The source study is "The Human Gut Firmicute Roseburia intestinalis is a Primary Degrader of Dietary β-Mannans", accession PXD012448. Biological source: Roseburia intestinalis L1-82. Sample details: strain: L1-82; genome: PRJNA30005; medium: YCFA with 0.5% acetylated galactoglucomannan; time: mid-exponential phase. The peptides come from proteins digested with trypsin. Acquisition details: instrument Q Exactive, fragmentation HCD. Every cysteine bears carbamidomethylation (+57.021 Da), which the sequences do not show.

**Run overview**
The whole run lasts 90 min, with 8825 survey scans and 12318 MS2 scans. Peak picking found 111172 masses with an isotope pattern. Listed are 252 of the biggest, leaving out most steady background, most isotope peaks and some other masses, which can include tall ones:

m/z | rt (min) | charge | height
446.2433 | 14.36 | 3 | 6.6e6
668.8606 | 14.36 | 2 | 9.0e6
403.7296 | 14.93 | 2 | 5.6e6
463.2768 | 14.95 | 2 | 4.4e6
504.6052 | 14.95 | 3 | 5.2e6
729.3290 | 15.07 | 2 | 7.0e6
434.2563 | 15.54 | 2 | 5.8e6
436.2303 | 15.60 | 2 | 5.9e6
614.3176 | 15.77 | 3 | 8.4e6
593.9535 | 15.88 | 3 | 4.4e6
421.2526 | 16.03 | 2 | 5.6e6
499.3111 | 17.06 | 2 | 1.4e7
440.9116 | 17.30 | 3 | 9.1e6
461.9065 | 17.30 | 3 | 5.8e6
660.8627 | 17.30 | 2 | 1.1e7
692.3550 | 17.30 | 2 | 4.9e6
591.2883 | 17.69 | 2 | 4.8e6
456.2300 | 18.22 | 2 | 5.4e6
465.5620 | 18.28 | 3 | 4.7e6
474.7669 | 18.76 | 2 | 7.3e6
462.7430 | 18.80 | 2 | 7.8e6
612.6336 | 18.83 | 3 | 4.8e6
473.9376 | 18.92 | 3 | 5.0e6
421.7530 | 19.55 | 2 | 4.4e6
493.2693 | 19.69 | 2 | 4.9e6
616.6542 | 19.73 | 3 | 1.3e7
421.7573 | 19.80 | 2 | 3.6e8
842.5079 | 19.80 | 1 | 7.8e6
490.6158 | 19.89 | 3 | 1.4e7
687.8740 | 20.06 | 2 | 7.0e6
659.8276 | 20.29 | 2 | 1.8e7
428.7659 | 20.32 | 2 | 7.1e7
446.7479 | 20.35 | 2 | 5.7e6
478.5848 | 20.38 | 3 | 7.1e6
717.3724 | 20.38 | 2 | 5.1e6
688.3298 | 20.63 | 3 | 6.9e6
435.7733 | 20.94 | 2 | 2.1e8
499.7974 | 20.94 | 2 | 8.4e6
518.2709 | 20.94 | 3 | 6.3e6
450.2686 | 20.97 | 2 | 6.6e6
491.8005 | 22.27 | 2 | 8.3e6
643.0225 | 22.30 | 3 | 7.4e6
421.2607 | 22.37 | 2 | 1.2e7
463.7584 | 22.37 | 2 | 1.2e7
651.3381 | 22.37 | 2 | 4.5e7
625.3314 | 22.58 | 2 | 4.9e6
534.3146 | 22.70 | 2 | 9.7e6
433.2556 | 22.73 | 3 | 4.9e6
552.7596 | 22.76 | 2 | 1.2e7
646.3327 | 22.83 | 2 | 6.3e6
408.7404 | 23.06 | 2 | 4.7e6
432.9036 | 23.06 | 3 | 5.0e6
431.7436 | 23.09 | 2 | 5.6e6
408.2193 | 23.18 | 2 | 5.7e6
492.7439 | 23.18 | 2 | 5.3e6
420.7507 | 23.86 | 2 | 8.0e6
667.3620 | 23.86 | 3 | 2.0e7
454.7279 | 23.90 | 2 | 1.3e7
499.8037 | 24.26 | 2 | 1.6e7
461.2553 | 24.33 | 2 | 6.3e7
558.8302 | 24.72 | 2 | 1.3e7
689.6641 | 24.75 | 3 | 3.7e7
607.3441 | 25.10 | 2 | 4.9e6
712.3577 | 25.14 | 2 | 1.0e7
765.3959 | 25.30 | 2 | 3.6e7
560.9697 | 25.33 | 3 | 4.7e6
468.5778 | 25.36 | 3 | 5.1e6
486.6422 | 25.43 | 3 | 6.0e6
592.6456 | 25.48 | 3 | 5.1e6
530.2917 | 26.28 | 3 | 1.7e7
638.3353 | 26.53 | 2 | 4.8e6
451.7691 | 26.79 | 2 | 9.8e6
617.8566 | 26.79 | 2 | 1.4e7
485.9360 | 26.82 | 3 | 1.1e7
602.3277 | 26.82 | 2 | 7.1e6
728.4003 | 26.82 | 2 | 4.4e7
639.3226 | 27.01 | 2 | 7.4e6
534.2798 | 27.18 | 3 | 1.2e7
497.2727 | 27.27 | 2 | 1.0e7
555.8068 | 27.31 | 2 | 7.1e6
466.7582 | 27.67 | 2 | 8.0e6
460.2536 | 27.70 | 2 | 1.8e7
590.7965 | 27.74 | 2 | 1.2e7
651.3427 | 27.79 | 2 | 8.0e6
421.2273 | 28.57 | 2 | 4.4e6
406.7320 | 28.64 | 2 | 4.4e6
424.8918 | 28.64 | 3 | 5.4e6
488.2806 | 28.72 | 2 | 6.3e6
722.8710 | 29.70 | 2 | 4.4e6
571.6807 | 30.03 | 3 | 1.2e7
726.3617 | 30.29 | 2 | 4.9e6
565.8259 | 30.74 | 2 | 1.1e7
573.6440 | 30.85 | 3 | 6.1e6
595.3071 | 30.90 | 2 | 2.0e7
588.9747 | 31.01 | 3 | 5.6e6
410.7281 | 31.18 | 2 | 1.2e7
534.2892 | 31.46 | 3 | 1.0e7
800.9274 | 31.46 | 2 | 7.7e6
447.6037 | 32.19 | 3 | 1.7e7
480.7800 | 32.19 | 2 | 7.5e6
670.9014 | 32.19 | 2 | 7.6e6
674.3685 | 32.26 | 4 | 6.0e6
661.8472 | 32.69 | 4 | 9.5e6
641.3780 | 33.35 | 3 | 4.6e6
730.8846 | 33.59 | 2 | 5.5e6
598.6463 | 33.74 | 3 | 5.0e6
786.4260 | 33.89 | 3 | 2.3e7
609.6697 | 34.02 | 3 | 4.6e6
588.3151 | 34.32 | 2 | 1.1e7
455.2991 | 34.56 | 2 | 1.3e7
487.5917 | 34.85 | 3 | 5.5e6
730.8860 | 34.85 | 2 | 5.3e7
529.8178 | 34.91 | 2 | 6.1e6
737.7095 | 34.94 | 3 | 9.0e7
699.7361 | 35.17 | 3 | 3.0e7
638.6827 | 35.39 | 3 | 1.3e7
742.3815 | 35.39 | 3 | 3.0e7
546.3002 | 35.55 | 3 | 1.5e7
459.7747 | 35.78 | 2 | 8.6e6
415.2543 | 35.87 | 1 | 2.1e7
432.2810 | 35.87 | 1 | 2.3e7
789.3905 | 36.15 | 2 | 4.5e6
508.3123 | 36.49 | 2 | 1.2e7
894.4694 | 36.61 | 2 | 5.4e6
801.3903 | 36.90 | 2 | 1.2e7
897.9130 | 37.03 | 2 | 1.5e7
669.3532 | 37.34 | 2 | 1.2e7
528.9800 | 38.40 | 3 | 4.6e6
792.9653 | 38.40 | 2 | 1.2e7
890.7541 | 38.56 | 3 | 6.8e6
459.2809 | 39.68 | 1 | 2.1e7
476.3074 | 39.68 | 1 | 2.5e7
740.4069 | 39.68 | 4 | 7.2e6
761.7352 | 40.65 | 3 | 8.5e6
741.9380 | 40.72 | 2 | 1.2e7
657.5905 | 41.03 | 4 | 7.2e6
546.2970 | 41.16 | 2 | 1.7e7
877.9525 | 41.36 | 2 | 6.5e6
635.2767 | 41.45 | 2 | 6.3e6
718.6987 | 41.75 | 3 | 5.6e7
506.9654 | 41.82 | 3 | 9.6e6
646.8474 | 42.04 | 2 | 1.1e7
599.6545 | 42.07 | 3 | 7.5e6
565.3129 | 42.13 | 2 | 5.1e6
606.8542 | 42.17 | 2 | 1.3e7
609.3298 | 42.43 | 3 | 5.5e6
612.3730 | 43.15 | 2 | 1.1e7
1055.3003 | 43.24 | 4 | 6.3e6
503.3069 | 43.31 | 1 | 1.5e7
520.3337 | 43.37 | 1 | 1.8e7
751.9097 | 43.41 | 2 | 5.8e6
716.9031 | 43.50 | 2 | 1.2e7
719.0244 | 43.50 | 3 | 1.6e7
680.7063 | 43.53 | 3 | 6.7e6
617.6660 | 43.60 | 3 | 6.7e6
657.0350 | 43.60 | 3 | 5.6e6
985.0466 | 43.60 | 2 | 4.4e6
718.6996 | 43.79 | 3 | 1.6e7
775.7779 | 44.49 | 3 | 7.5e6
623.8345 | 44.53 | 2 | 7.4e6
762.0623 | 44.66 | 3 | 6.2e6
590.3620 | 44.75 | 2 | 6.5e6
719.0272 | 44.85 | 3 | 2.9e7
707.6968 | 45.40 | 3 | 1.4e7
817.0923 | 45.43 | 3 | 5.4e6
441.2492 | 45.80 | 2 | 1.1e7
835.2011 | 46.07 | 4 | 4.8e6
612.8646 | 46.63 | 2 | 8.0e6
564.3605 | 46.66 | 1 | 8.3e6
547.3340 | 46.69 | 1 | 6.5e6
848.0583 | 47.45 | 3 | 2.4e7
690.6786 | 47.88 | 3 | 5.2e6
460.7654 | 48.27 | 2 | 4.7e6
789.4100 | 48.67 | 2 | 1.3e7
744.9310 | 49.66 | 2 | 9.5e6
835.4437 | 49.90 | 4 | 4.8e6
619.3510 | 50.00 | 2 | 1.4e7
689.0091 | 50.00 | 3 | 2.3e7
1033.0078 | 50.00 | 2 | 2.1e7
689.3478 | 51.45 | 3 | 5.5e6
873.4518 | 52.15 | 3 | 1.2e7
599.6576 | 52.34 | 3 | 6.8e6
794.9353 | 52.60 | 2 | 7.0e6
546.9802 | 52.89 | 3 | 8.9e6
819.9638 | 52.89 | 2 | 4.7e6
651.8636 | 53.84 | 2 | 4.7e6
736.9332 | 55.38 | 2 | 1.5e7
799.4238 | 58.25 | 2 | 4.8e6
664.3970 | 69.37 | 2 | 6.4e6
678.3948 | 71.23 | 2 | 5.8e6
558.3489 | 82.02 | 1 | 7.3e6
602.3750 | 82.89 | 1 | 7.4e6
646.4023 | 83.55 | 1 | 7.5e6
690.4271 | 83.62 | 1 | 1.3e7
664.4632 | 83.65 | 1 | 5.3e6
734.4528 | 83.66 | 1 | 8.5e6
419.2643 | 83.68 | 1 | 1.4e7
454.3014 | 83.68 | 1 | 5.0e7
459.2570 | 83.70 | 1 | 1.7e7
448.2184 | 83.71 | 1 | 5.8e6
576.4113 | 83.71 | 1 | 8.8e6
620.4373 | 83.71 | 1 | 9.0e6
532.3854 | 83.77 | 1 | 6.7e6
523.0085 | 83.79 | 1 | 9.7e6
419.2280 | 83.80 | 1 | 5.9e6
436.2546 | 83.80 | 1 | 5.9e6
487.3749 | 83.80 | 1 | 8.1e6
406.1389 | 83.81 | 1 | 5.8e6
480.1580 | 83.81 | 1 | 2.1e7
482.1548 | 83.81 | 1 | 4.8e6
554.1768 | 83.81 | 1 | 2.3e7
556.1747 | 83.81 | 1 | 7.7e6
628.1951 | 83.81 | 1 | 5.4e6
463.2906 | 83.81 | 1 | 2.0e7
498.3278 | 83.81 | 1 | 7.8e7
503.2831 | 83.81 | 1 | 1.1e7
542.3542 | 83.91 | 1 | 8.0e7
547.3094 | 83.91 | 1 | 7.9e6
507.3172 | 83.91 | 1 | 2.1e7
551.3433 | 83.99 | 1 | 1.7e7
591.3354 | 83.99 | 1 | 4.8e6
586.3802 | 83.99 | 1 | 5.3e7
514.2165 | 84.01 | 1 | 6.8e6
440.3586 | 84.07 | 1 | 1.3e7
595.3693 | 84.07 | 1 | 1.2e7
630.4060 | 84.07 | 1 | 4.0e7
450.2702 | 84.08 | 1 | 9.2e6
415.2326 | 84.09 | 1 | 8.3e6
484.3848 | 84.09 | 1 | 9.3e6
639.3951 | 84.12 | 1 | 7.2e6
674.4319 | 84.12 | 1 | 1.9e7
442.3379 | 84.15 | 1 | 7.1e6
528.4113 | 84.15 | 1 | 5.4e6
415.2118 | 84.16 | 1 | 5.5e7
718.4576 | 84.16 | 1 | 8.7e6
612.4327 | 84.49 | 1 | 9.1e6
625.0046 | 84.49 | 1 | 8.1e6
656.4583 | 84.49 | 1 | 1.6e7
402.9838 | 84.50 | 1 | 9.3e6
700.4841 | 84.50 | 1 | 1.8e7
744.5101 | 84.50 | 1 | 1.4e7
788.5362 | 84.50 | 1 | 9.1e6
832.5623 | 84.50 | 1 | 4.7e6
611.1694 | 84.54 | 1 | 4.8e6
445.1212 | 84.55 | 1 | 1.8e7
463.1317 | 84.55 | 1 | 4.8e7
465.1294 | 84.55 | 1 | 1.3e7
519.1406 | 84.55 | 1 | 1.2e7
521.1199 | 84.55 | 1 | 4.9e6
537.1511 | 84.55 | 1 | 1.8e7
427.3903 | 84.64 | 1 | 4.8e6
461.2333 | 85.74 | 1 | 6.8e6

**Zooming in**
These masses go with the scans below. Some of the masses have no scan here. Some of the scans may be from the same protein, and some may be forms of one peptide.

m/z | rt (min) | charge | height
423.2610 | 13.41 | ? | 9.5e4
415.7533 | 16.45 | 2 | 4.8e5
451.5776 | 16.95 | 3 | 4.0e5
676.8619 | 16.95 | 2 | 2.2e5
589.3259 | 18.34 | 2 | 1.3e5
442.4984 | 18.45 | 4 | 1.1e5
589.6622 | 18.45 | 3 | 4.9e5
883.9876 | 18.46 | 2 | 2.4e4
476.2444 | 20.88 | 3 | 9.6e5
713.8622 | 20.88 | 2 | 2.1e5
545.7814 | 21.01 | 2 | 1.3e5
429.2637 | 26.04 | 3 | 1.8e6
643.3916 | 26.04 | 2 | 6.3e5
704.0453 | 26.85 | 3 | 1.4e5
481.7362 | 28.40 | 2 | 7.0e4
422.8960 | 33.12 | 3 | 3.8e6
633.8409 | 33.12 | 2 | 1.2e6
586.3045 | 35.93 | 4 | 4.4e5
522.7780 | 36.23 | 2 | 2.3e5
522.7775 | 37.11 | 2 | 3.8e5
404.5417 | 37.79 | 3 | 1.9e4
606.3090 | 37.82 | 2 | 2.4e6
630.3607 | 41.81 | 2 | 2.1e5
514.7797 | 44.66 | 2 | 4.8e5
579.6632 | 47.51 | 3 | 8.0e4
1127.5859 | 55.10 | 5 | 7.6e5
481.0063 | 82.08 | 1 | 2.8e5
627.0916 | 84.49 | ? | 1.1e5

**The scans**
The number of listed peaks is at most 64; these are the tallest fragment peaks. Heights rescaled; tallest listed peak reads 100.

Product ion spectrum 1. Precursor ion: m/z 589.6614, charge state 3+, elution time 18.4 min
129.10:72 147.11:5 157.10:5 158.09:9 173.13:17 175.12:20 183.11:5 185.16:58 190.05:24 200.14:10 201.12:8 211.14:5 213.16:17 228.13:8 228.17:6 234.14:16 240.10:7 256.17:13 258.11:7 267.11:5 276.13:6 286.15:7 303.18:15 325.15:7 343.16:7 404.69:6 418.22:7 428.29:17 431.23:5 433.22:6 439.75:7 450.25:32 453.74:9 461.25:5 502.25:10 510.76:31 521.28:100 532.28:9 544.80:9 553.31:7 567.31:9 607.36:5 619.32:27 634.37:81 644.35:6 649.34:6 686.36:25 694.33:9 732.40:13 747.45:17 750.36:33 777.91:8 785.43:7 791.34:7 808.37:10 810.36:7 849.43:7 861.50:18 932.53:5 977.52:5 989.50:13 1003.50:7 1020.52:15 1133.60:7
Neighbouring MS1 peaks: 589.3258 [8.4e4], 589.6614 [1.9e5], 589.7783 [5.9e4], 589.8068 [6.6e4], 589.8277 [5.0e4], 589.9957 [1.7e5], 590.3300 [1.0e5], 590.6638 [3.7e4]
Marked peaks: y1 +R = 175.12, y3 +GA = 303.18, y4 +F = 450.25, y5 +A = 521.28, y6 +I = 634.37, y7 +I = 747.45, y8 +N = 861.50, y9 +A = 932.53, y12^2 +HNN = 649.34, y14^2 +KE = 777.91, b2 +LV = 213.16, b5 +KEH = 607.36, b7^2 +NN = 418.22, b8^2 +A = 453.74, b9 +N = 1020.52, b9^2 = 510.76, b10 +I = 1133.60, b10^2 = 567.31, y1-NH3 = 158.09, y3-NH3 = 286.15, y4-NH3 = 433.22, b9-NH3 = 1003.50, b9-NH3^2 = 502.25, a2 = 185.16, internal NI-CO = 200.14, internal NI = 228.13, internal VK = 228.17, internal EH = 267.11, internal AFG = 276.13
Suggested sequence: LVKEHNNANIIAFGAR (99%)

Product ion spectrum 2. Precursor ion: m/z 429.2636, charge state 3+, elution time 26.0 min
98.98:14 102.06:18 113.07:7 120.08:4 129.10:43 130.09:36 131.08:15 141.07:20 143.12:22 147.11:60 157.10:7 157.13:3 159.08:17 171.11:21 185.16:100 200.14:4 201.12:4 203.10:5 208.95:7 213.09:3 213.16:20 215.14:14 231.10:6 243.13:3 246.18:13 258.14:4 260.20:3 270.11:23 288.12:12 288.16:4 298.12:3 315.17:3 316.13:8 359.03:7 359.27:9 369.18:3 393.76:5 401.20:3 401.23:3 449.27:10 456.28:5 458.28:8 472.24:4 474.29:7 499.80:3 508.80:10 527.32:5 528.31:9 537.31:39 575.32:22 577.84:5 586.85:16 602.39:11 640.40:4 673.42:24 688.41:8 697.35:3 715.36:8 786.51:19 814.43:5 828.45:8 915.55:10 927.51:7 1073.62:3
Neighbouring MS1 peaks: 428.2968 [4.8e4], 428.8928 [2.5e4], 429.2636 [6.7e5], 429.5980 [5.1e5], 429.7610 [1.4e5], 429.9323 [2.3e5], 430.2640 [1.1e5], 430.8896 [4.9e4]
Marked peaks: y1 +K = 147.11, y2 +V = 246.18, y3 +I = 359.27, y4 +D = 474.29, y5 +K = 602.39, y6 +A = 673.42, y7 +L = 786.51, y7^2 = 393.76, y8 +E = 915.55, y8^2 = 458.28, y9^2 +T = 508.80, y10 +G = 1073.62, y10^2 = 537.31, y11^2 +V = 586.85, b2 +IV = 213.16, b9 = 927.51, y1-H2O = 129.10, y1-NH3 = 130.09, y4-H2O = 456.28, y8-H2O^2 = 449.27, y9-H2O^2 = 499.80, y10-H2O^2 = 528.31, y11-H2O^2 = 577.84, a2 = 185.16, internal GT-CO = 131.08, internal GT-H2O = 141.07, internal VG = 157.10, internal GT = 159.08, internal AK = 200.14, internal TE-CO = 203.10, internal TE-H2O = 213.09, internal EL-CO = 215.14, internal TE = 231.10, internal EL = 243.13, internal VGT = 258.14, internal GTE-H2O = 270.11, internal GTE = 288.12, internal AKD = 315.17, immonium E = 102.06
Suggested sequence: IVGTELAKDIVK (99%)

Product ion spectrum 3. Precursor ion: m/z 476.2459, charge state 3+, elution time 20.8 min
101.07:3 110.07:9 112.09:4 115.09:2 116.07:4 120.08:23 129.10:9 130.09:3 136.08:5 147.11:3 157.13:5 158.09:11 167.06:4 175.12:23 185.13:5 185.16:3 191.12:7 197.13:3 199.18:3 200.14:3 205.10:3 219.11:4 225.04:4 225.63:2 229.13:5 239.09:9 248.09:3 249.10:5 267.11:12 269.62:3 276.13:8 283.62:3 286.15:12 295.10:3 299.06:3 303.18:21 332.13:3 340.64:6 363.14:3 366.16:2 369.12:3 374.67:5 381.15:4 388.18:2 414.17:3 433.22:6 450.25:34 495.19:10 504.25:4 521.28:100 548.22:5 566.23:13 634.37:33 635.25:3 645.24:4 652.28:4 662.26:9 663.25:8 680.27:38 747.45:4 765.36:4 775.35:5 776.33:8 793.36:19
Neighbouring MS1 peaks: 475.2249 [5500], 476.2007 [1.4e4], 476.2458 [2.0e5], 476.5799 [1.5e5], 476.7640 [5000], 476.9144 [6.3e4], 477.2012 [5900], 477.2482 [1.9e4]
Compared with scan 1, this peptide measures about 340.25 Da lighter. The peaks in common include that scan's y1, y3, y4, y5, y6 and y7. Moved by the same mass, divided by the ion's charge: that scan's b5 to 267.11 (b2 here), b8^2 to 283.62 (b5^2 here), b9 to 680.27 (b6 here), b9^2 to 340.64 (b6^2 here), b10 to 793.36 (b7 here).
Marked peaks: y1 +R = 175.12, y3 +GA = 303.18, y4 +F = 450.25, y4^2 = 225.63, y5 +A = 521.28, y6 +I = 634.37, y7 +I = 747.45, b2 +EH = 267.11, b3 +N = 381.15, b4 +N = 495.19, b5 +A = 566.23, b5^2 = 283.62, b6 +N = 680.27, b6^2 = 340.64, b7 +I = 793.36, y1-NH3 = 158.09, y2-NH3 = 229.13, y3-NH3 = 286.15, y4-NH3 = 433.22, y5-NH3 = 504.25, b2-H2O = 249.10, b3-H2O = 363.14, b4-H2O^2 = 239.09, b5-H2O = 548.22, b6-H2O = 662.26, b6-NH3 = 663.25, b6-NH3^2 = 332.13, b7-H2O = 775.35, b7-NH3 = 776.33, b7-H2O^2 = 388.18, a6 = 652.28, a7 = 765.36, internal IA-CO = 157.13, internal IA = 185.13, internal AF-CO = 191.12, internal FG = 205.10, internal AF = 219.11, internal AFG = 276.13, internal NNAN = 414.17, immonium H = 110.07, immonium R-NH3 = 112.09, immonium F = 120.08
Suggested sequence: EHNNANIIAFGAR (99%)

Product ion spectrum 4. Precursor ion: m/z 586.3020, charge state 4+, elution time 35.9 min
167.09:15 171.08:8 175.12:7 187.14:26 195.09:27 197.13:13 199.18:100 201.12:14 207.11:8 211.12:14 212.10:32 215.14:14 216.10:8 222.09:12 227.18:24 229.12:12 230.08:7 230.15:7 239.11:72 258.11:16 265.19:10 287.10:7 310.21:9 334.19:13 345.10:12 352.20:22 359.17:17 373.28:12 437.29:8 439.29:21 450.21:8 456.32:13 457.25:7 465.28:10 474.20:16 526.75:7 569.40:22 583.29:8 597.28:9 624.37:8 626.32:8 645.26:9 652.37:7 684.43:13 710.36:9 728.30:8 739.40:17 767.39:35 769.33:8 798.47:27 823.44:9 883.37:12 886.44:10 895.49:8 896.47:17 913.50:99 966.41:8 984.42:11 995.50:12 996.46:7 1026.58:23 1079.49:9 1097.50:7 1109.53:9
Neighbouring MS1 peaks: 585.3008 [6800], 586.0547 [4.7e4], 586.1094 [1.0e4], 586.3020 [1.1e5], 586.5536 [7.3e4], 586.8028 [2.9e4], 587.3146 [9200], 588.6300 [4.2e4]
Marked peaks: none made
Suggested sequence: unknown

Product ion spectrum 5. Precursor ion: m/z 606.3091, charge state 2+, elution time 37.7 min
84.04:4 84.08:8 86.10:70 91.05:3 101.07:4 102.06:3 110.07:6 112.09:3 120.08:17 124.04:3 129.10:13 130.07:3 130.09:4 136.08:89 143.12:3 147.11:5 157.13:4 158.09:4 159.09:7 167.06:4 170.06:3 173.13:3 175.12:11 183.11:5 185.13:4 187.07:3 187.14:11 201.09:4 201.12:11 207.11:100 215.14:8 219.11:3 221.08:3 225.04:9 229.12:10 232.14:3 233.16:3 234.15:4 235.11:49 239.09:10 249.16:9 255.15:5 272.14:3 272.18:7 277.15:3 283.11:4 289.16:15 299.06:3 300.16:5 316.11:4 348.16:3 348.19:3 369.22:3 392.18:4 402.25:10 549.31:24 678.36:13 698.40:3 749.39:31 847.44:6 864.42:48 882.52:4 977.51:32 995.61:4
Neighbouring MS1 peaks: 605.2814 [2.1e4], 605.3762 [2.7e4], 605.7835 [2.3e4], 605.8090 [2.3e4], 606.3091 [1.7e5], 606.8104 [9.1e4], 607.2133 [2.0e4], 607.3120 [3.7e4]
Marked peaks: y1 +R = 175.12, y2 +G = 232.14, y3 +G = 289.16, y4 +L = 402.25, y5 +F = 549.31, y6 +E = 678.36, y7 +A = 749.39, y8 +D = 864.42, y9 +L = 977.51, b2 +AY = 235.11, b3 +L = 348.19, y1-NH3 = 158.09, y3-NH3 = 272.14, a2 = 207.11, internal DA = 187.07, internal AE = 201.09, internal LD-CO = 201.12, internal LD = 229.12, internal YL-CO = 249.16, internal YL = 277.15, internal LDA = 300.16, internal DAE = 316.11, internal AEF = 348.16, internal YLD = 392.18, immonium E-H2O = 84.04, immonium L/I = 86.10, immonium E = 102.06, immonium R-NH3 = 112.09, immonium F = 120.08, immonium Y = 136.08
Suggested sequence: AYLDAEFLGGR (99%)

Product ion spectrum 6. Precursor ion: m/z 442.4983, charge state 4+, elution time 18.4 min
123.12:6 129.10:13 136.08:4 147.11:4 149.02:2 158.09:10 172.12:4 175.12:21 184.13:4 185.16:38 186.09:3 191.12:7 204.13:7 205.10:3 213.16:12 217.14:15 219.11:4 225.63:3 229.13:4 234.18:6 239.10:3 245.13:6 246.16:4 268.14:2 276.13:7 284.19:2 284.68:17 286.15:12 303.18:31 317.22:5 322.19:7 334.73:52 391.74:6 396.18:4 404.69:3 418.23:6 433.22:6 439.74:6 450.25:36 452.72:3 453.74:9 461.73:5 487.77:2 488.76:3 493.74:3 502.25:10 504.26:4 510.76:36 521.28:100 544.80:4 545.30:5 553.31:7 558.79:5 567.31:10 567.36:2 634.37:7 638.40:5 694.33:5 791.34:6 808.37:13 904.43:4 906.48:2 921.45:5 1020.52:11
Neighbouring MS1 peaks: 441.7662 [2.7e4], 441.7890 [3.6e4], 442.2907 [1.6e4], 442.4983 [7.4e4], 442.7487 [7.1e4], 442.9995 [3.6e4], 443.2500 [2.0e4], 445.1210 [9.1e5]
Same neutral mass as scan 1, at another charge and at about the same time. Shared peaks include that scan's b9, b9^2, b10^2, y1, y3, y4, y5 and y6.
Marked peaks: y1 +R = 175.12, y2 +A = 246.16, y3 +G = 303.18, y4 +F = 450.25, y4^2 = 225.63, y5 +A = 521.28, y6 +I = 634.37, b2 +LV = 213.16, b7^2 = 418.23, b8 +A = 906.48, b8^2 = 453.74, b9 +N = 1020.52, b9^2 = 510.76, b10^2 +I = 567.31, y1-NH3 = 158.09, y2-NH3 = 229.13, y3-NH3 = 286.15, y4-NH3 = 433.22, y5-NH3 = 504.26, b9-NH3^2 = 502.25, b10-NH3^2 = 558.79, a2 = 185.16, internal NA = 186.09, internal AF-CO = 191.12, internal FG = 205.10, internal AF = 219.11, internal AFG = 276.13
Suggested sequence: LVKEHNNANIIAFGAR (99%)

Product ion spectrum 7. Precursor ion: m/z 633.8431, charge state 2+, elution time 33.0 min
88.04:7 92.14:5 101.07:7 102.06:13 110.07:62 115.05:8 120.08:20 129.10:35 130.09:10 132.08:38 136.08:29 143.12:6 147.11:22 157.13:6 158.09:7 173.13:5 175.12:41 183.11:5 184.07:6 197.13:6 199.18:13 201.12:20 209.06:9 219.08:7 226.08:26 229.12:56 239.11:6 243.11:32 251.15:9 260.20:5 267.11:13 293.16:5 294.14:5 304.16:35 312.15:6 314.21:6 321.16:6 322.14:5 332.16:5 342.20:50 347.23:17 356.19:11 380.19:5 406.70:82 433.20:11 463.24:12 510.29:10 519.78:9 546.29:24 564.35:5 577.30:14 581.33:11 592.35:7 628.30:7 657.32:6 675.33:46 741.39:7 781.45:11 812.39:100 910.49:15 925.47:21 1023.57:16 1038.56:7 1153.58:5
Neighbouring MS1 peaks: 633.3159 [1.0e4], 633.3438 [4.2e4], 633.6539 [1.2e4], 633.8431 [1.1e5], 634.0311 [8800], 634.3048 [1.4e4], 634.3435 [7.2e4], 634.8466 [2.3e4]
Marked peaks: y1 +R = 175.12, y2 +E = 304.16, y3 +E = 433.20, y4 +I = 546.29, y5 +E = 675.33, y6 +H = 812.39, y6^2 = 406.70, y7 +I = 925.47, y7^2 = 463.24, y8 +L = 1038.56, y8^2 = 519.78, y9 +D = 1153.58, y9^2 = 577.30, b2 +ID = 229.12, b3 +L = 342.20, b5 +IH = 592.35, y1-NH3 = 158.09, y5-H2O = 657.32, a2 = 201.12, a3 = 314.21, a5 = 564.35, internal HE-CO = 239.11, internal IH = 251.15, internal HE = 267.11, internal IHE = 380.19, immonium D = 88.04, immonium E = 102.06, immonium H = 110.07
Suggested sequence: IDLIHEIEER (99%)

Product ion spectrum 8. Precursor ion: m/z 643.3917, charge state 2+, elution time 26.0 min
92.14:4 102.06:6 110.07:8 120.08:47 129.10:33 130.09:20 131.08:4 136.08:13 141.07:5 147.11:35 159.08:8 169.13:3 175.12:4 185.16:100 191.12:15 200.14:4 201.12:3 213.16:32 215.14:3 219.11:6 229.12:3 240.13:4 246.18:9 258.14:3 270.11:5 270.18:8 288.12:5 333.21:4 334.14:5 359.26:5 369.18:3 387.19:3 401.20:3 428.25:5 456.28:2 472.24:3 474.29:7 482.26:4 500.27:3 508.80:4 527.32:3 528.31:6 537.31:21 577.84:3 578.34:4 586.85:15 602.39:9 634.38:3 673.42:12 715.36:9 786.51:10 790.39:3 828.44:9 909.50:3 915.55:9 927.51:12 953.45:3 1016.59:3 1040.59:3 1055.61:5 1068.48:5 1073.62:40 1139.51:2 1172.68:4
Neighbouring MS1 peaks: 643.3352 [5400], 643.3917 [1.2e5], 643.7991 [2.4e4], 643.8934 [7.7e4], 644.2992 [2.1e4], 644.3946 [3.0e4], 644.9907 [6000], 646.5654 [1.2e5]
The same neutral mass as scan 2, at another charge and at about the same time. The peaks in common include that scan's y5, y6, y7, y8, y9^2, y10, y10^2 and y11^2.
Marked peaks: y1 +K = 147.11, y2 +V = 246.18, y3 +I = 359.26, y4 +D = 474.29, y5 +K = 602.39, y6 +A = 673.42, y7 +L = 786.51, y8 +E = 915.55, y9 +T = 1016.59, y9^2 = 508.80, y10 +G = 1073.62, y10^2 = 537.31, y11 +V = 1172.68, y11^2 = 586.85, b2 +IV = 213.16, b3 +G = 270.18, b5 +TE = 500.27, b9 = 927.51, b10 +I = 1040.59, y1-H2O = 129.10, y1-NH3 = 130.09, y4-H2O = 456.28, y10-H2O = 1055.61, y10-H2O^2 = 528.31, y11-H2O^2 = 577.84, b5-H2O = 482.26, b9-H2O = 909.50, a2 = 185.16, p-H2O^2 = 634.38, internal GT-CO = 131.08, internal GT-H2O = 141.07, internal GT = 159.08, internal AK = 200.14, internal DI-CO = 201.12, internal DI = 229.12, internal VGT-H2O = 240.13, internal VGT = 258.14, internal GTE-H2O = 270.11, internal GTE = 288.12, internal VGTE = 387.19, internal GTEL = 401.20, internal LAKD = 428.25, immonium E = 102.06, y11-H2O^2 iso1 = 578.34
Suggested sequence: IVGTELAKDIVK (99%)

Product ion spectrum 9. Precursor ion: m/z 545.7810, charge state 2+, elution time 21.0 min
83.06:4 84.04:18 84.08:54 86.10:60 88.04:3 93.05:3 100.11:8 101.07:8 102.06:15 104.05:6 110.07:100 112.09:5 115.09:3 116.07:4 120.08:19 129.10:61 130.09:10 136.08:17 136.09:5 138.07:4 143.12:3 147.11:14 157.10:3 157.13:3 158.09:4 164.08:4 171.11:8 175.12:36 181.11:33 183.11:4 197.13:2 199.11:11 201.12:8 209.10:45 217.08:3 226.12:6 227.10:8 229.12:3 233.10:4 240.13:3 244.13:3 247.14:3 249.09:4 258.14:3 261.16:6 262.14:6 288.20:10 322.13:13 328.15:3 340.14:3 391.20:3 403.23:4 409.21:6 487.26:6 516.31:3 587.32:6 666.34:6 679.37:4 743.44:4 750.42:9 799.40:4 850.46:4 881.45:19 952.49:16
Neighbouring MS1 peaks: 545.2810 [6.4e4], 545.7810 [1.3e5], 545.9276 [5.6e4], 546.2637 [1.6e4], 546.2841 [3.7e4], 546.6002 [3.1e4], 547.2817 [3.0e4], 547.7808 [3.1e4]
Marked peaks: y1 +R = 175.12, y3 +LD = 403.23, y4 +L = 516.31, y5 +Y = 679.37, y6 +A = 750.42, y7 +M = 881.45, y8 +A = 952.49, b2 +HA = 209.10, b3 +M = 340.14, y1-NH3 = 158.09, b3-H2O = 322.13, a2 = 181.11, internal LD-CO = 201.12, internal LD = 229.12, immonium L/I = 86.10, immonium D = 88.04, immonium M = 104.05, immonium H = 110.07, immonium R-NH3 = 112.09, immonium Y = 136.08
Suggested sequence: HAMAYLLDR at M+1 (90%)

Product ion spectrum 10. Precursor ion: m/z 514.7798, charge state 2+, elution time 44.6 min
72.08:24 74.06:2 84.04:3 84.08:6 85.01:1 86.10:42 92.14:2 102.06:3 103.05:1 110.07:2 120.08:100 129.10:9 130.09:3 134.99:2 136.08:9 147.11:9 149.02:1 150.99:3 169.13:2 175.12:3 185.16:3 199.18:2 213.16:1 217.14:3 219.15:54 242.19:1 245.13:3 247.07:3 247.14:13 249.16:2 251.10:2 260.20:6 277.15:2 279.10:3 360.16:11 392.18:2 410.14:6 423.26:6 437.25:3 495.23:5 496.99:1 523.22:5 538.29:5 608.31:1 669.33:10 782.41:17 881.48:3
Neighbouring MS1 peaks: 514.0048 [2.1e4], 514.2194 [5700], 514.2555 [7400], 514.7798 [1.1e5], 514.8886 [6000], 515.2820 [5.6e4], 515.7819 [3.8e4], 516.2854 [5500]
Marked peaks: y1 +K = 147.11, y2 +L = 260.20, y3 +Y = 423.26, y4 +D = 538.29, y5 +M = 669.33, y6 +I = 782.41, y7 +V = 881.48, b2 +FV = 247.14, y1-H2O = 129.10, y1-NH3 = 130.09, y2-H2O = 242.19, a2 = 219.15, internal VI-CO = 185.16, internal VI = 213.16, internal IM-CO = 217.14, internal IM = 245.13, internal MD = 247.07, internal YL-CO = 249.16, internal DY-CO = 251.10, internal YL = 277.15, internal DY = 279.10, internal IMD = 360.16, internal DYL = 392.18, internal MDY = 410.14, internal IMDY = 523.22, immonium V = 72.08, immonium K-NH3 = 84.08, immonium L/I = 86.10, immonium F = 120.08, immonium Y = 136.08
Suggested sequence: FVIMDYLK (99%)

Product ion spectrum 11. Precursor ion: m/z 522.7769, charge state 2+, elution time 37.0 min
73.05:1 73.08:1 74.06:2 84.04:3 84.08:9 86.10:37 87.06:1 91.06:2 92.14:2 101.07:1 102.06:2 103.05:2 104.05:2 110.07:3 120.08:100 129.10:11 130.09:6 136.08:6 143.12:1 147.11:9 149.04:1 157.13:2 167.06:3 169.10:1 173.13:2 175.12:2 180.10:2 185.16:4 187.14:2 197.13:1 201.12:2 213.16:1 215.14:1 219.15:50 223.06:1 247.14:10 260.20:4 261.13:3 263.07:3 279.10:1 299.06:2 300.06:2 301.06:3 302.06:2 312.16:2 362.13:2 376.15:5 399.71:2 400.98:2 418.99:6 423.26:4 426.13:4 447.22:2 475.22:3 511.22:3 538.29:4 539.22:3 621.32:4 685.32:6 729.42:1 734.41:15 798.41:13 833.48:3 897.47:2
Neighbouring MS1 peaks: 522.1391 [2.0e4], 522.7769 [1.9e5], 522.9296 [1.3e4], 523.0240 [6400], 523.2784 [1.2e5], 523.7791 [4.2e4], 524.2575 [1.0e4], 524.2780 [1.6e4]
Against scan 10, this peptide measures about 15.99 Da heavier. Shared peaks include scan 10's b2, y1, y2, y3 and y4. Shifted by that mass: that scan's y5 to 685.32, y6 to 798.41, y7 to 897.47.
Marked peaks: y1 +K = 147.11, y2 +L = 260.20, y3 +Y = 423.26, y4 +D = 538.29, y5 +M[Oxidation] = 685.32, y6 +I = 798.41, y6^2 = 399.71, y7 +V = 897.47, b2 +FV = 247.14, y1-H2O = 129.10, y1-NH3 = 130.09, y5-CH4SO = 621.32, y6-CH4SO = 734.41, y7-CH4SO = 833.48, a2 = 219.15, internal VI-CO = 185.16, internal VI = 213.16, internal IM[Oxidation] = 261.13, internal M[Oxidation]D = 263.07, internal DY = 279.10, internal IM[Oxidation]D = 376.15, internal M[Oxidation]DY = 426.13, internal VIM[Oxidation]D = 475.22, internal IM[Oxidation]DY = 539.22, immonium K-NH3 = 84.08, immonium L/I = 86.10, immonium M = 104.05, immonium F = 120.08, immonium Y = 136.08
Suggested sequence: FVIM[Oxidation]DYLK (99%)

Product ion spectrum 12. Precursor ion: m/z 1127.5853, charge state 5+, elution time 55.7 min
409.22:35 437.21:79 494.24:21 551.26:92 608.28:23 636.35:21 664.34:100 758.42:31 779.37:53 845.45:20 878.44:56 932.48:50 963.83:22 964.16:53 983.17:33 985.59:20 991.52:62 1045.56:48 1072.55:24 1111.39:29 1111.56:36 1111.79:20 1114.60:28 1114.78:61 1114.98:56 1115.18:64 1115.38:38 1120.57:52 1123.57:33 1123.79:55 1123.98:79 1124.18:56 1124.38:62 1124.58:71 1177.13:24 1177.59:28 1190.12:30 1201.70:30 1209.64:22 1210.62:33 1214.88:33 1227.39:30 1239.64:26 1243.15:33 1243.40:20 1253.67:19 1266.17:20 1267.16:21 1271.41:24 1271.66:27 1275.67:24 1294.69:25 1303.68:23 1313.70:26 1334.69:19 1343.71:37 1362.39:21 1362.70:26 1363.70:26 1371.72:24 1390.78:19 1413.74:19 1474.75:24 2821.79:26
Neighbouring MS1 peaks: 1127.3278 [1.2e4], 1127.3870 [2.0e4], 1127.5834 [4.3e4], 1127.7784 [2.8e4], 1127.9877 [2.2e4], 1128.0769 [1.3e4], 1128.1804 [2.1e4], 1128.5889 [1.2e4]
Marked peaks: none made
Suggested sequence: no confident match

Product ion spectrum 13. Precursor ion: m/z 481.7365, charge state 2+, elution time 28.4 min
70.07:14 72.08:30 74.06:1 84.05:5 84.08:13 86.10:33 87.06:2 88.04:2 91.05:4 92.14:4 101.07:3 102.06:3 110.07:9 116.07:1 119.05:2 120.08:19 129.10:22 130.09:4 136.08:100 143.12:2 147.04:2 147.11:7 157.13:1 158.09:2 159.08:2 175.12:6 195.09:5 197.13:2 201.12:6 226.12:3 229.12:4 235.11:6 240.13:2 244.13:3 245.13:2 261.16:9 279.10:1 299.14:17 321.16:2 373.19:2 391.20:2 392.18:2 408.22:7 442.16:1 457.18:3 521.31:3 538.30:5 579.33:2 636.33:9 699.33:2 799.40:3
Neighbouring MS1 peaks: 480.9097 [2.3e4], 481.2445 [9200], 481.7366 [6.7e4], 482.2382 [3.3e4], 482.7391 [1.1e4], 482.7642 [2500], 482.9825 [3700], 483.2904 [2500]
Marked peaks: y1 +K = 147.11, y2 +N = 261.16, y3 +F = 408.22, y4 +I = 521.31, y5 +D = 636.33, y6 +Y = 799.40, b3 +YYD = 442.16, y1-H2O = 129.10, y1-NH3 = 130.09, y2-NH3 = 244.13, y3-NH3 = 391.20, a2 = 299.14, internal DI-CO = 201.12, internal DI = 229.12, internal YD = 279.10, internal YDI = 392.18, immonium K-NH3 = 84.08, immonium L/I = 86.10, immonium N = 87.06, immonium D = 88.04, immonium F = 120.08, immonium Y = 136.08
Suggested sequence: YYDIFNK (99%)

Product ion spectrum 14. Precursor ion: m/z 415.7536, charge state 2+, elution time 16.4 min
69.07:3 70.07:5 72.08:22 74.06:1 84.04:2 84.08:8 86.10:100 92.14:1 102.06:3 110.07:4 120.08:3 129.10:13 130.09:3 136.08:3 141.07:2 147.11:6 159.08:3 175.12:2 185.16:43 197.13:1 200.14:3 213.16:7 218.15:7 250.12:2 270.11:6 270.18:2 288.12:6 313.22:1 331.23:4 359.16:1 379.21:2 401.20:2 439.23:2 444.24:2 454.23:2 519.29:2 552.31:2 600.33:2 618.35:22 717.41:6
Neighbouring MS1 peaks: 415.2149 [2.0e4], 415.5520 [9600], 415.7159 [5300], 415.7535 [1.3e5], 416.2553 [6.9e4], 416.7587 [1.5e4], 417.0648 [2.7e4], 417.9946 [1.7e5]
Compared with scan 8, the neutral mass is about 455.28 Da lighter. Recurring here: that scan's b2, b3 and y1. Shifted by that mass: scan 8's y6 to 218.15 (y2 here), y7 to 331.23 (y3 here), y10 to 618.35 (y6 here), y11 to 717.41 (y7 here).
Marked peaks: y1 +K = 147.11, y2 +A = 218.15, y3 +L = 331.23, y6 +GTE = 618.35, y7 +V = 717.41, b2 +IV = 213.16, b3 +G = 270.18, y1-H2O = 129.10, y1-NH3 = 130.09, y2-H2O = 200.14, y3-H2O = 313.22, y6-H2O = 600.33, a2 = 185.16, internal GT-H2O = 141.07, internal GT = 159.08, internal GTE-H2O = 270.11, internal GTE = 288.12, internal GTEL = 401.20, immonium V = 72.08, immonium T = 74.06, immonium E-H2O = 84.04, immonium K-NH3 = 84.08, immonium L/I = 86.10, immonium E = 102.06
Suggested sequence: IVGTELAK (99%)

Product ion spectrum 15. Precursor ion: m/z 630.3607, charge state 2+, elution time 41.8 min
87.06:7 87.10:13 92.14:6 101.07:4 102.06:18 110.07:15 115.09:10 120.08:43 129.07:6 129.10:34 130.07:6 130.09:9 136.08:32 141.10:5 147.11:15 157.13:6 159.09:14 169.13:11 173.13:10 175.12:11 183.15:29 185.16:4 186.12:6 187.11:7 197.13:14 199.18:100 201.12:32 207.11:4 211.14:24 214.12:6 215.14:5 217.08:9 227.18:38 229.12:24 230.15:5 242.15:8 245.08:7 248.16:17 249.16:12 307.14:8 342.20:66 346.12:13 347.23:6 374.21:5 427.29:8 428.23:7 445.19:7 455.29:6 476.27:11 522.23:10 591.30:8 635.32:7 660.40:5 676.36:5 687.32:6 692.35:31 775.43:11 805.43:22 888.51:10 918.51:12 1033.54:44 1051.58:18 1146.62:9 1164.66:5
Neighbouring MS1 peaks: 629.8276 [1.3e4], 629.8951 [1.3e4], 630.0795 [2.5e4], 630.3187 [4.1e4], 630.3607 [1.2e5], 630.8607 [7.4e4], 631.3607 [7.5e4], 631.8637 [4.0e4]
Marked peaks: y1 +K = 147.11, y2 +T = 248.16, y3 +V = 347.23, y4 +E = 476.27, y5 +D = 591.30, y6 +T = 692.35, y7 +I = 805.43, y8 +L = 918.51, y9 +D = 1033.54, y10 +L = 1146.62, b2 +IL = 227.18, b3 +D = 342.20, b4 +L = 455.29, y1-H2O = 129.10, y1-NH3 = 130.09, y2-H2O = 230.15, a2 = 199.18, a4 = 427.29, internal VT-CO = 173.13, internal IT-H2O = 197.13, internal VT = 201.12, internal IT = 215.14, internal TD = 217.08, internal LD = 229.12, internal DE = 245.08, internal TDE = 346.12, internal TDEV = 445.19, immonium E = 102.06
Suggested sequence: ILDLITDEVTK (99%)

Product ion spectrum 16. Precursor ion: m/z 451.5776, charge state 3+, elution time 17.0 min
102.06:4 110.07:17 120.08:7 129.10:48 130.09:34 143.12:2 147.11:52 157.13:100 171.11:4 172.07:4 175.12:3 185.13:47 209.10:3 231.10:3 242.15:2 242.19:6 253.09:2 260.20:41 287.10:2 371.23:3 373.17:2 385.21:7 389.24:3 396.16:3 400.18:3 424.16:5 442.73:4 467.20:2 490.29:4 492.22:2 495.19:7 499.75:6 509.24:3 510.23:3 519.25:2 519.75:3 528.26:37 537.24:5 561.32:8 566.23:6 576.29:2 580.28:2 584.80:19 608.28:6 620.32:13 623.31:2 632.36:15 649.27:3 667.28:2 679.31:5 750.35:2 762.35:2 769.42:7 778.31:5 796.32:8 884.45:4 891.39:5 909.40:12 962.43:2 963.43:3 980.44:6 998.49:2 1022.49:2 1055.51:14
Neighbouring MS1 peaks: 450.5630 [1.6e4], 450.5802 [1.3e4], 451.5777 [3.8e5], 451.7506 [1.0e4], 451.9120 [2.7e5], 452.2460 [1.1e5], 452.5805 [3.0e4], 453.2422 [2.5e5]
Marked peaks: y1 +K = 147.11, y2 +L = 260.20, y3 +E = 389.24, y4 +T = 490.29, y5 +A = 561.32, y6 +A = 632.36, y7 +H = 769.42, y7^2 = 385.21, y8 +D = 884.45, y8^2 = 442.73, y9 +N = 998.49, y9^2 = 499.75, y10 +G = 1055.51, y10^2 = 528.26, y11^2 +I = 584.80, y12^2 +A = 620.32, b2 +IA = 185.13, y1-H2O = 129.10, y1-NH3 = 130.09, y2-H2O = 242.19, y3-H2O = 371.23, y10-H2O^2 = 519.25, y10-NH3^2 = 519.75, y11-NH3^2 = 576.29, a2 = 157.13, internal IG-CO = 143.12, internal IG = 171.11, internal GN = 172.07, internal HA = 209.10, internal TE = 231.10, internal AIG = 242.15, internal DH = 253.09, internal GND = 287.10, internal AATE = 373.17, internal IGND = 400.18, internal GNDH = 424.16, immonium E = 102.06, immonium H = 110.07
Suggested sequence: IAIGNDHAATELK (99%)

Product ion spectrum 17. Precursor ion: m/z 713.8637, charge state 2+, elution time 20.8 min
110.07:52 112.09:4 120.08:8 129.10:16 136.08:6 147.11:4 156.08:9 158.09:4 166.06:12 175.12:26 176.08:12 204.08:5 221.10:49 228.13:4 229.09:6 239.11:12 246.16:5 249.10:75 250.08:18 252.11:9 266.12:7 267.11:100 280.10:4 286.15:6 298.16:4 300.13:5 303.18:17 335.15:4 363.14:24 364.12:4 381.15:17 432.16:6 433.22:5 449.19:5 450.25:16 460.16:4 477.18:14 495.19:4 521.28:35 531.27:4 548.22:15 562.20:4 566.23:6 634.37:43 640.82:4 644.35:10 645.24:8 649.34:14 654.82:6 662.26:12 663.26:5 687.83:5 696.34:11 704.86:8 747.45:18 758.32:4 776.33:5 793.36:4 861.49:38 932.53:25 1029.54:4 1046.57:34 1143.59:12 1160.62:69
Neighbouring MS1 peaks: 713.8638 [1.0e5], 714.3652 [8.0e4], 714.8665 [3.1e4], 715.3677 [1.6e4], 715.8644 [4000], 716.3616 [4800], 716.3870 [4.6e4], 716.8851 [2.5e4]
Same neutral mass as scan 3, in a different charge state and at about the same time. Shared peaks include scan 3's b5, b7, y1, y3, y4, y5, y6 and y7.
Marked peaks: y1 +R = 175.12, y2 +A = 246.16, y3 +G = 303.18, y4 +F = 450.25, y5 +A = 521.28, y6 +I = 634.37, y7 +I = 747.45, y8 +N = 861.49, y9 +A = 932.53, y10 +N = 1046.57, y11 +N = 1160.62, y12^2 +H = 649.34, b2 +EH = 267.11, b3 +N = 381.15, b4 +N = 495.19, b5 +A = 566.23, b7 +NI = 793.36, y1-NH3 = 158.09, y3-NH3 = 286.15, y4-NH3 = 433.22, y10-NH3 = 1029.54, y11-NH3 = 1143.59, y12-NH3^2 = 640.82, b2-H2O = 249.10, b3-H2O = 363.14, b3-NH3 = 364.12, b4-H2O = 477.18, b5-H2O = 548.22, b6-H2O = 662.26, b7-NH3 = 776.33, a2 = 239.11, p-H2O^2 = 704.86, internal NI = 228.13, internal NN = 229.09, internal HN = 252.11, internal NNA = 300.13, immonium H = 110.07, immonium R-NH3 = 112.09, immonium F = 120.08
Suggested sequence: EHNNANIIAFGAR (99%)

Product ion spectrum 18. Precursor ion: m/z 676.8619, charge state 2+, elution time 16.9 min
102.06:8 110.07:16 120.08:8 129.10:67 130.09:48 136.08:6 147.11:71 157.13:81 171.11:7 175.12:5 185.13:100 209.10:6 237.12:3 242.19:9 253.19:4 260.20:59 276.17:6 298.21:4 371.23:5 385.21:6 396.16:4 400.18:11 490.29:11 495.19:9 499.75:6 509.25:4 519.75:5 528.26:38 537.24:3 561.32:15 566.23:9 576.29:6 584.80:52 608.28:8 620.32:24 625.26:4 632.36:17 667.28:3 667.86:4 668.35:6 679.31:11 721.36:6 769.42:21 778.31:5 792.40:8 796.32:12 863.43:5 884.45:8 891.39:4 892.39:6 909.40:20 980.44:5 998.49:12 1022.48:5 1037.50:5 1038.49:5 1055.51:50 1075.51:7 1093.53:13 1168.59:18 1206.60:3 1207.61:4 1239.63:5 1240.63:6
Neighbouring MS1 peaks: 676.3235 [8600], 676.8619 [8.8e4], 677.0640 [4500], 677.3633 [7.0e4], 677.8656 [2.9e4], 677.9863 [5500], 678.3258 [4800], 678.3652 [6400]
The same neutral mass as scan 16, in a different charge state and at about the same time. Recurring here: that scan's y7^2, y8, y9, y9^2, y10, y10^2, y11^2 and y12^2.
Marked peaks: y1 +K = 147.11, y2 +L = 260.20, y4 +TE = 490.29, y5 +A = 561.32, y6 +A = 632.36, y7 +H = 769.42, y7^2 = 385.21, y8 +D = 884.45, y9 +N = 998.49, y9^2 = 499.75, y10 +G = 1055.51, y10^2 = 528.26, y11 +I = 1168.59, y11^2 = 584.80, y12 +A = 1239.63, y12^2 = 620.32, b2 +IA = 185.13, b3 +I = 298.21, b7 = 721.36, b8 +A = 792.40, b9 +A = 863.43, b11 +TE = 1093.53, b12 +L = 1206.60, y1-H2O = 129.10, y1-NH3 = 130.09, y2-H2O = 242.19, y3-H2O = 371.23, y10-H2O = 1037.50, y10-NH3 = 1038.49, y10-NH3^2 = 519.75, y11-NH3^2 = 576.29, b11-H2O = 1075.51, a2 = 157.13, p-H2O^2 = 667.86, p-NH3^2 = 668.35, internal IG = 171.11, internal HA = 209.10, internal IGND = 400.18, immonium E = 102.06, immonium H = 110.07, y12 iso1 = 1240.63
Suggested sequence: IAIGNDHAATELK (99%)

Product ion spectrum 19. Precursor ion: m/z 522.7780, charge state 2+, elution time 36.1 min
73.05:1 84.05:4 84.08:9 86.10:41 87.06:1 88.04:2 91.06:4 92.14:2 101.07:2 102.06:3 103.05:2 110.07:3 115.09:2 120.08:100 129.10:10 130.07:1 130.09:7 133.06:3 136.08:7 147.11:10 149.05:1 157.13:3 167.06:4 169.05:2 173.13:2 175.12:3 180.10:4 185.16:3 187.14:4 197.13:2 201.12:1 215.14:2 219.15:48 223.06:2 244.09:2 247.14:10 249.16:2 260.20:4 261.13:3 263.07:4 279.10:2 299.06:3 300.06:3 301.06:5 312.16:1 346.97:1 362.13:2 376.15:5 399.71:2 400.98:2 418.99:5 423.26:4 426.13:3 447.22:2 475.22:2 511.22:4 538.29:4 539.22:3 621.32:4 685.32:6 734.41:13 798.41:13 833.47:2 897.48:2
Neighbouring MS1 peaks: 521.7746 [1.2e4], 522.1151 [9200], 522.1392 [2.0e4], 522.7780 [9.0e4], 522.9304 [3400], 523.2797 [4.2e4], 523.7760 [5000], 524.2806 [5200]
The same precursor as scan 11. Shared peaks include that scan's y1, y2, y3, y4, y5, y6, y6^2 and y7.
Marked peaks: y1 +K = 147.11, y2 +L = 260.20, y3 +Y = 423.26, y4 +D = 538.29, y5 +M[Oxidation] = 685.32, y6 +I = 798.41, y6^2 = 399.71, y7 +V = 897.48, b2 +FV = 247.14, y1-H2O = 129.10, y1-NH3 = 130.09, y5-CH4SO = 621.32, y6-CH4SO = 734.41, y7-CH4SO = 833.47, a2 = 219.15, internal IM[Oxidation] = 261.13, internal M[Oxidation]D = 263.07, internal DY = 279.10, internal IM[Oxidation]D = 376.15, internal M[Oxidation]DY = 426.13, internal VIM[Oxidation]D = 475.22, internal IM[Oxidation]DY = 539.22, immonium K-NH3 = 84.08, immonium L/I = 86.10, immonium D = 88.04, immonium F = 120.08, immonium Y = 136.08
Suggested sequence: FVIM[Oxidation]DYLK (99%)

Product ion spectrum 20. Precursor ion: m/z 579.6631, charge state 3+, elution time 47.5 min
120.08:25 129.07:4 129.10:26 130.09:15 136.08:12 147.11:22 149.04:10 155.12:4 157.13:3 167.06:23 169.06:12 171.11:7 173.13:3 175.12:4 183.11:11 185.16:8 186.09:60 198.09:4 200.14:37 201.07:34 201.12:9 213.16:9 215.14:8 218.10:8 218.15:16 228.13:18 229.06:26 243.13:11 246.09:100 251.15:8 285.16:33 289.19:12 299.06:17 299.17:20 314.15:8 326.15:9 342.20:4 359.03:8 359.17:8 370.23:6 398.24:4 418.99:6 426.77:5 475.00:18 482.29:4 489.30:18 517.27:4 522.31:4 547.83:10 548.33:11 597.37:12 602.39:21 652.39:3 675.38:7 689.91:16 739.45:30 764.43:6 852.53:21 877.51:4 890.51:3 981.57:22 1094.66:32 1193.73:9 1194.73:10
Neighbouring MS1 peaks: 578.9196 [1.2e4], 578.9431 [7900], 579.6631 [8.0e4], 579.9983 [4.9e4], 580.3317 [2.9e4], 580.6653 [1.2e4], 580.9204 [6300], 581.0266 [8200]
Marked peaks: y1 +K = 147.11, y2 +A = 218.15, y3 +A = 289.19, y5 +SL = 489.30, y6 +L = 602.39, y7 +H = 739.45, y7^2 = 370.23, y8 +I = 852.53, y8^2 = 426.77, y9 +E = 981.57, y10 +L = 1094.66, y10^2 = 547.83, y11 +V = 1193.73, y11^2 = 597.37, y13^2 +GQ = 689.91, b2 +MN = 246.09, b3 +I = 359.17, y1-H2O = 129.10, y1-NH3 = 130.09, y2-H2O = 200.14, y2-NH3 = 201.12, y9-H2O^2 = 482.29, y12-H2O^2 = 652.39, b2-NH3 = 229.06, a2 = 218.10, internal IG = 171.11, internal VL-CO = 185.16, internal GQ = 186.09, internal VL = 213.16, internal LE-CO = 215.14, internal NI = 228.13, internal LE = 243.13, internal IH = 251.15, internal NIG = 285.16, internal IGQ = 299.17, internal VLE = 342.20, internal IGQV = 398.24, y10^2 iso1 = 548.33, y11 iso1 = 1194.73
Suggested sequence: MNIGQVLEIHLSLAAK (99%)

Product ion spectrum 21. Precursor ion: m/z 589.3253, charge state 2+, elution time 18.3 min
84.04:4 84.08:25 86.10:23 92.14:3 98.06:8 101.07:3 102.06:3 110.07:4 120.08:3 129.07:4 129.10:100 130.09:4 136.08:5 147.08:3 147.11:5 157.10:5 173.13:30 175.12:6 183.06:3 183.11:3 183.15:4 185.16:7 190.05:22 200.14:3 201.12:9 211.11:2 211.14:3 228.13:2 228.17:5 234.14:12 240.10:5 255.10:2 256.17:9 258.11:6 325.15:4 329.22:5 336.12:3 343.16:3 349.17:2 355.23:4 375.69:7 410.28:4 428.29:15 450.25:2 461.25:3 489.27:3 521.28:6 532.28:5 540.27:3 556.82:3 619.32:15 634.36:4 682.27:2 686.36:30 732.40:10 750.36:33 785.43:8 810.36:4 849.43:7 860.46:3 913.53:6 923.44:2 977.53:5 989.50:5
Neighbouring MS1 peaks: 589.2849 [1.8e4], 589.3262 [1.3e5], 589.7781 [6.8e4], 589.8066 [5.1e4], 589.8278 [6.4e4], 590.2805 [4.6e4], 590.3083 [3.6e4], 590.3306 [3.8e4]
Marked peaks: y1 +R = 175.12, y7 = 750.36, y7^2 = 375.69, y8 +V = 849.43, b3 +KIS = 329.22, b4 +V = 428.29, y7-CH4SO = 686.36, y8-CH4SO = 785.43, b4-H2O = 410.28, immonium K-NH3 = 84.08, immonium L/I = 86.10
Suggested sequence: KISVGDKM[Oxidation]AGR (85%)

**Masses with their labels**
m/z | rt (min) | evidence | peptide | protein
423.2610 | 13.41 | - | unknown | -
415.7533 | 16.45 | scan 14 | IVGTELAK | rpiB
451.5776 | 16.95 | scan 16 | IAIGNDHAATELK | rpiB
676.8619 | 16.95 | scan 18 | IAIGNDHAATELK | rpiB
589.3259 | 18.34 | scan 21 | KISVGDKM[Oxidation]AGR | rpoB
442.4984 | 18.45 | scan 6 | LVKEHNNANIIAFGAR | rpiB
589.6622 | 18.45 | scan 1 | LVKEHNNANIIAFGAR | rpiB
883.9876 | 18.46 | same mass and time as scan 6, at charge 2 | LVKEHNNANIIAFGAR | rpiB
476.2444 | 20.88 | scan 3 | EHNNANIIAFGAR | rpiB
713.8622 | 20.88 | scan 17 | EHNNANIIAFGAR | rpiB
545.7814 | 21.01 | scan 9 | HAMAYLLDR at M+1 | ABC transporter, substrate-binding protein, family 5 (C7G7D7)
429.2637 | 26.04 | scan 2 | IVGTELAKDIVK | rpiB
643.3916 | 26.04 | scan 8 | IVGTELAKDIVK | rpiB
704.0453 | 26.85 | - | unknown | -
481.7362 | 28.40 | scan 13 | YYDIFNK | 1,4-beta-xylanase (C7G6H0)
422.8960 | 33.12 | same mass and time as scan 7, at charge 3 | IDLIHEIEER | rpiB
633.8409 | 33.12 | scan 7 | IDLIHEIEER | rpiB
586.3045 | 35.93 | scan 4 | unknown | -
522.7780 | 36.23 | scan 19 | FVIM[Oxidation]DYLK | rpiB
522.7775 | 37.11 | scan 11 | FVIM[Oxidation]DYLK | rpiB
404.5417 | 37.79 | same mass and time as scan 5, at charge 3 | AYLDAEFLGGR | rpiB
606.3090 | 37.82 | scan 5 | AYLDAEFLGGR | rpiB
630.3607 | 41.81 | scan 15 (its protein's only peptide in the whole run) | ILDLITDEVTK | argS (rests on one peptide)
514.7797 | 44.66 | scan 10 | FVIMDYLK | rpiB
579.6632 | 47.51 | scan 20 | MNIGQVLEIHLSLAAK | rpoB
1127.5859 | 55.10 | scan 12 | unknown | -
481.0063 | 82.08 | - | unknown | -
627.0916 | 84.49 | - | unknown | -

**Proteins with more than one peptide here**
- Scans 1, 2, 3, 5, 6, 7, 8, 10, 11, 14, 16, 17, 18 and 19: 8 peptides of Ribose-5-phosphate isomerase B (rpiB, C7GF79). These scans cover residues 7-27, 98-136 and 141-150 of its 152 residues.
- Scans 20 and 21: 2 peptides of DNA-directed RNA polymerase subunit beta (rpoB, C7GG93). These scans cover residues 937-947 and 985-1000 of its 1298 residues.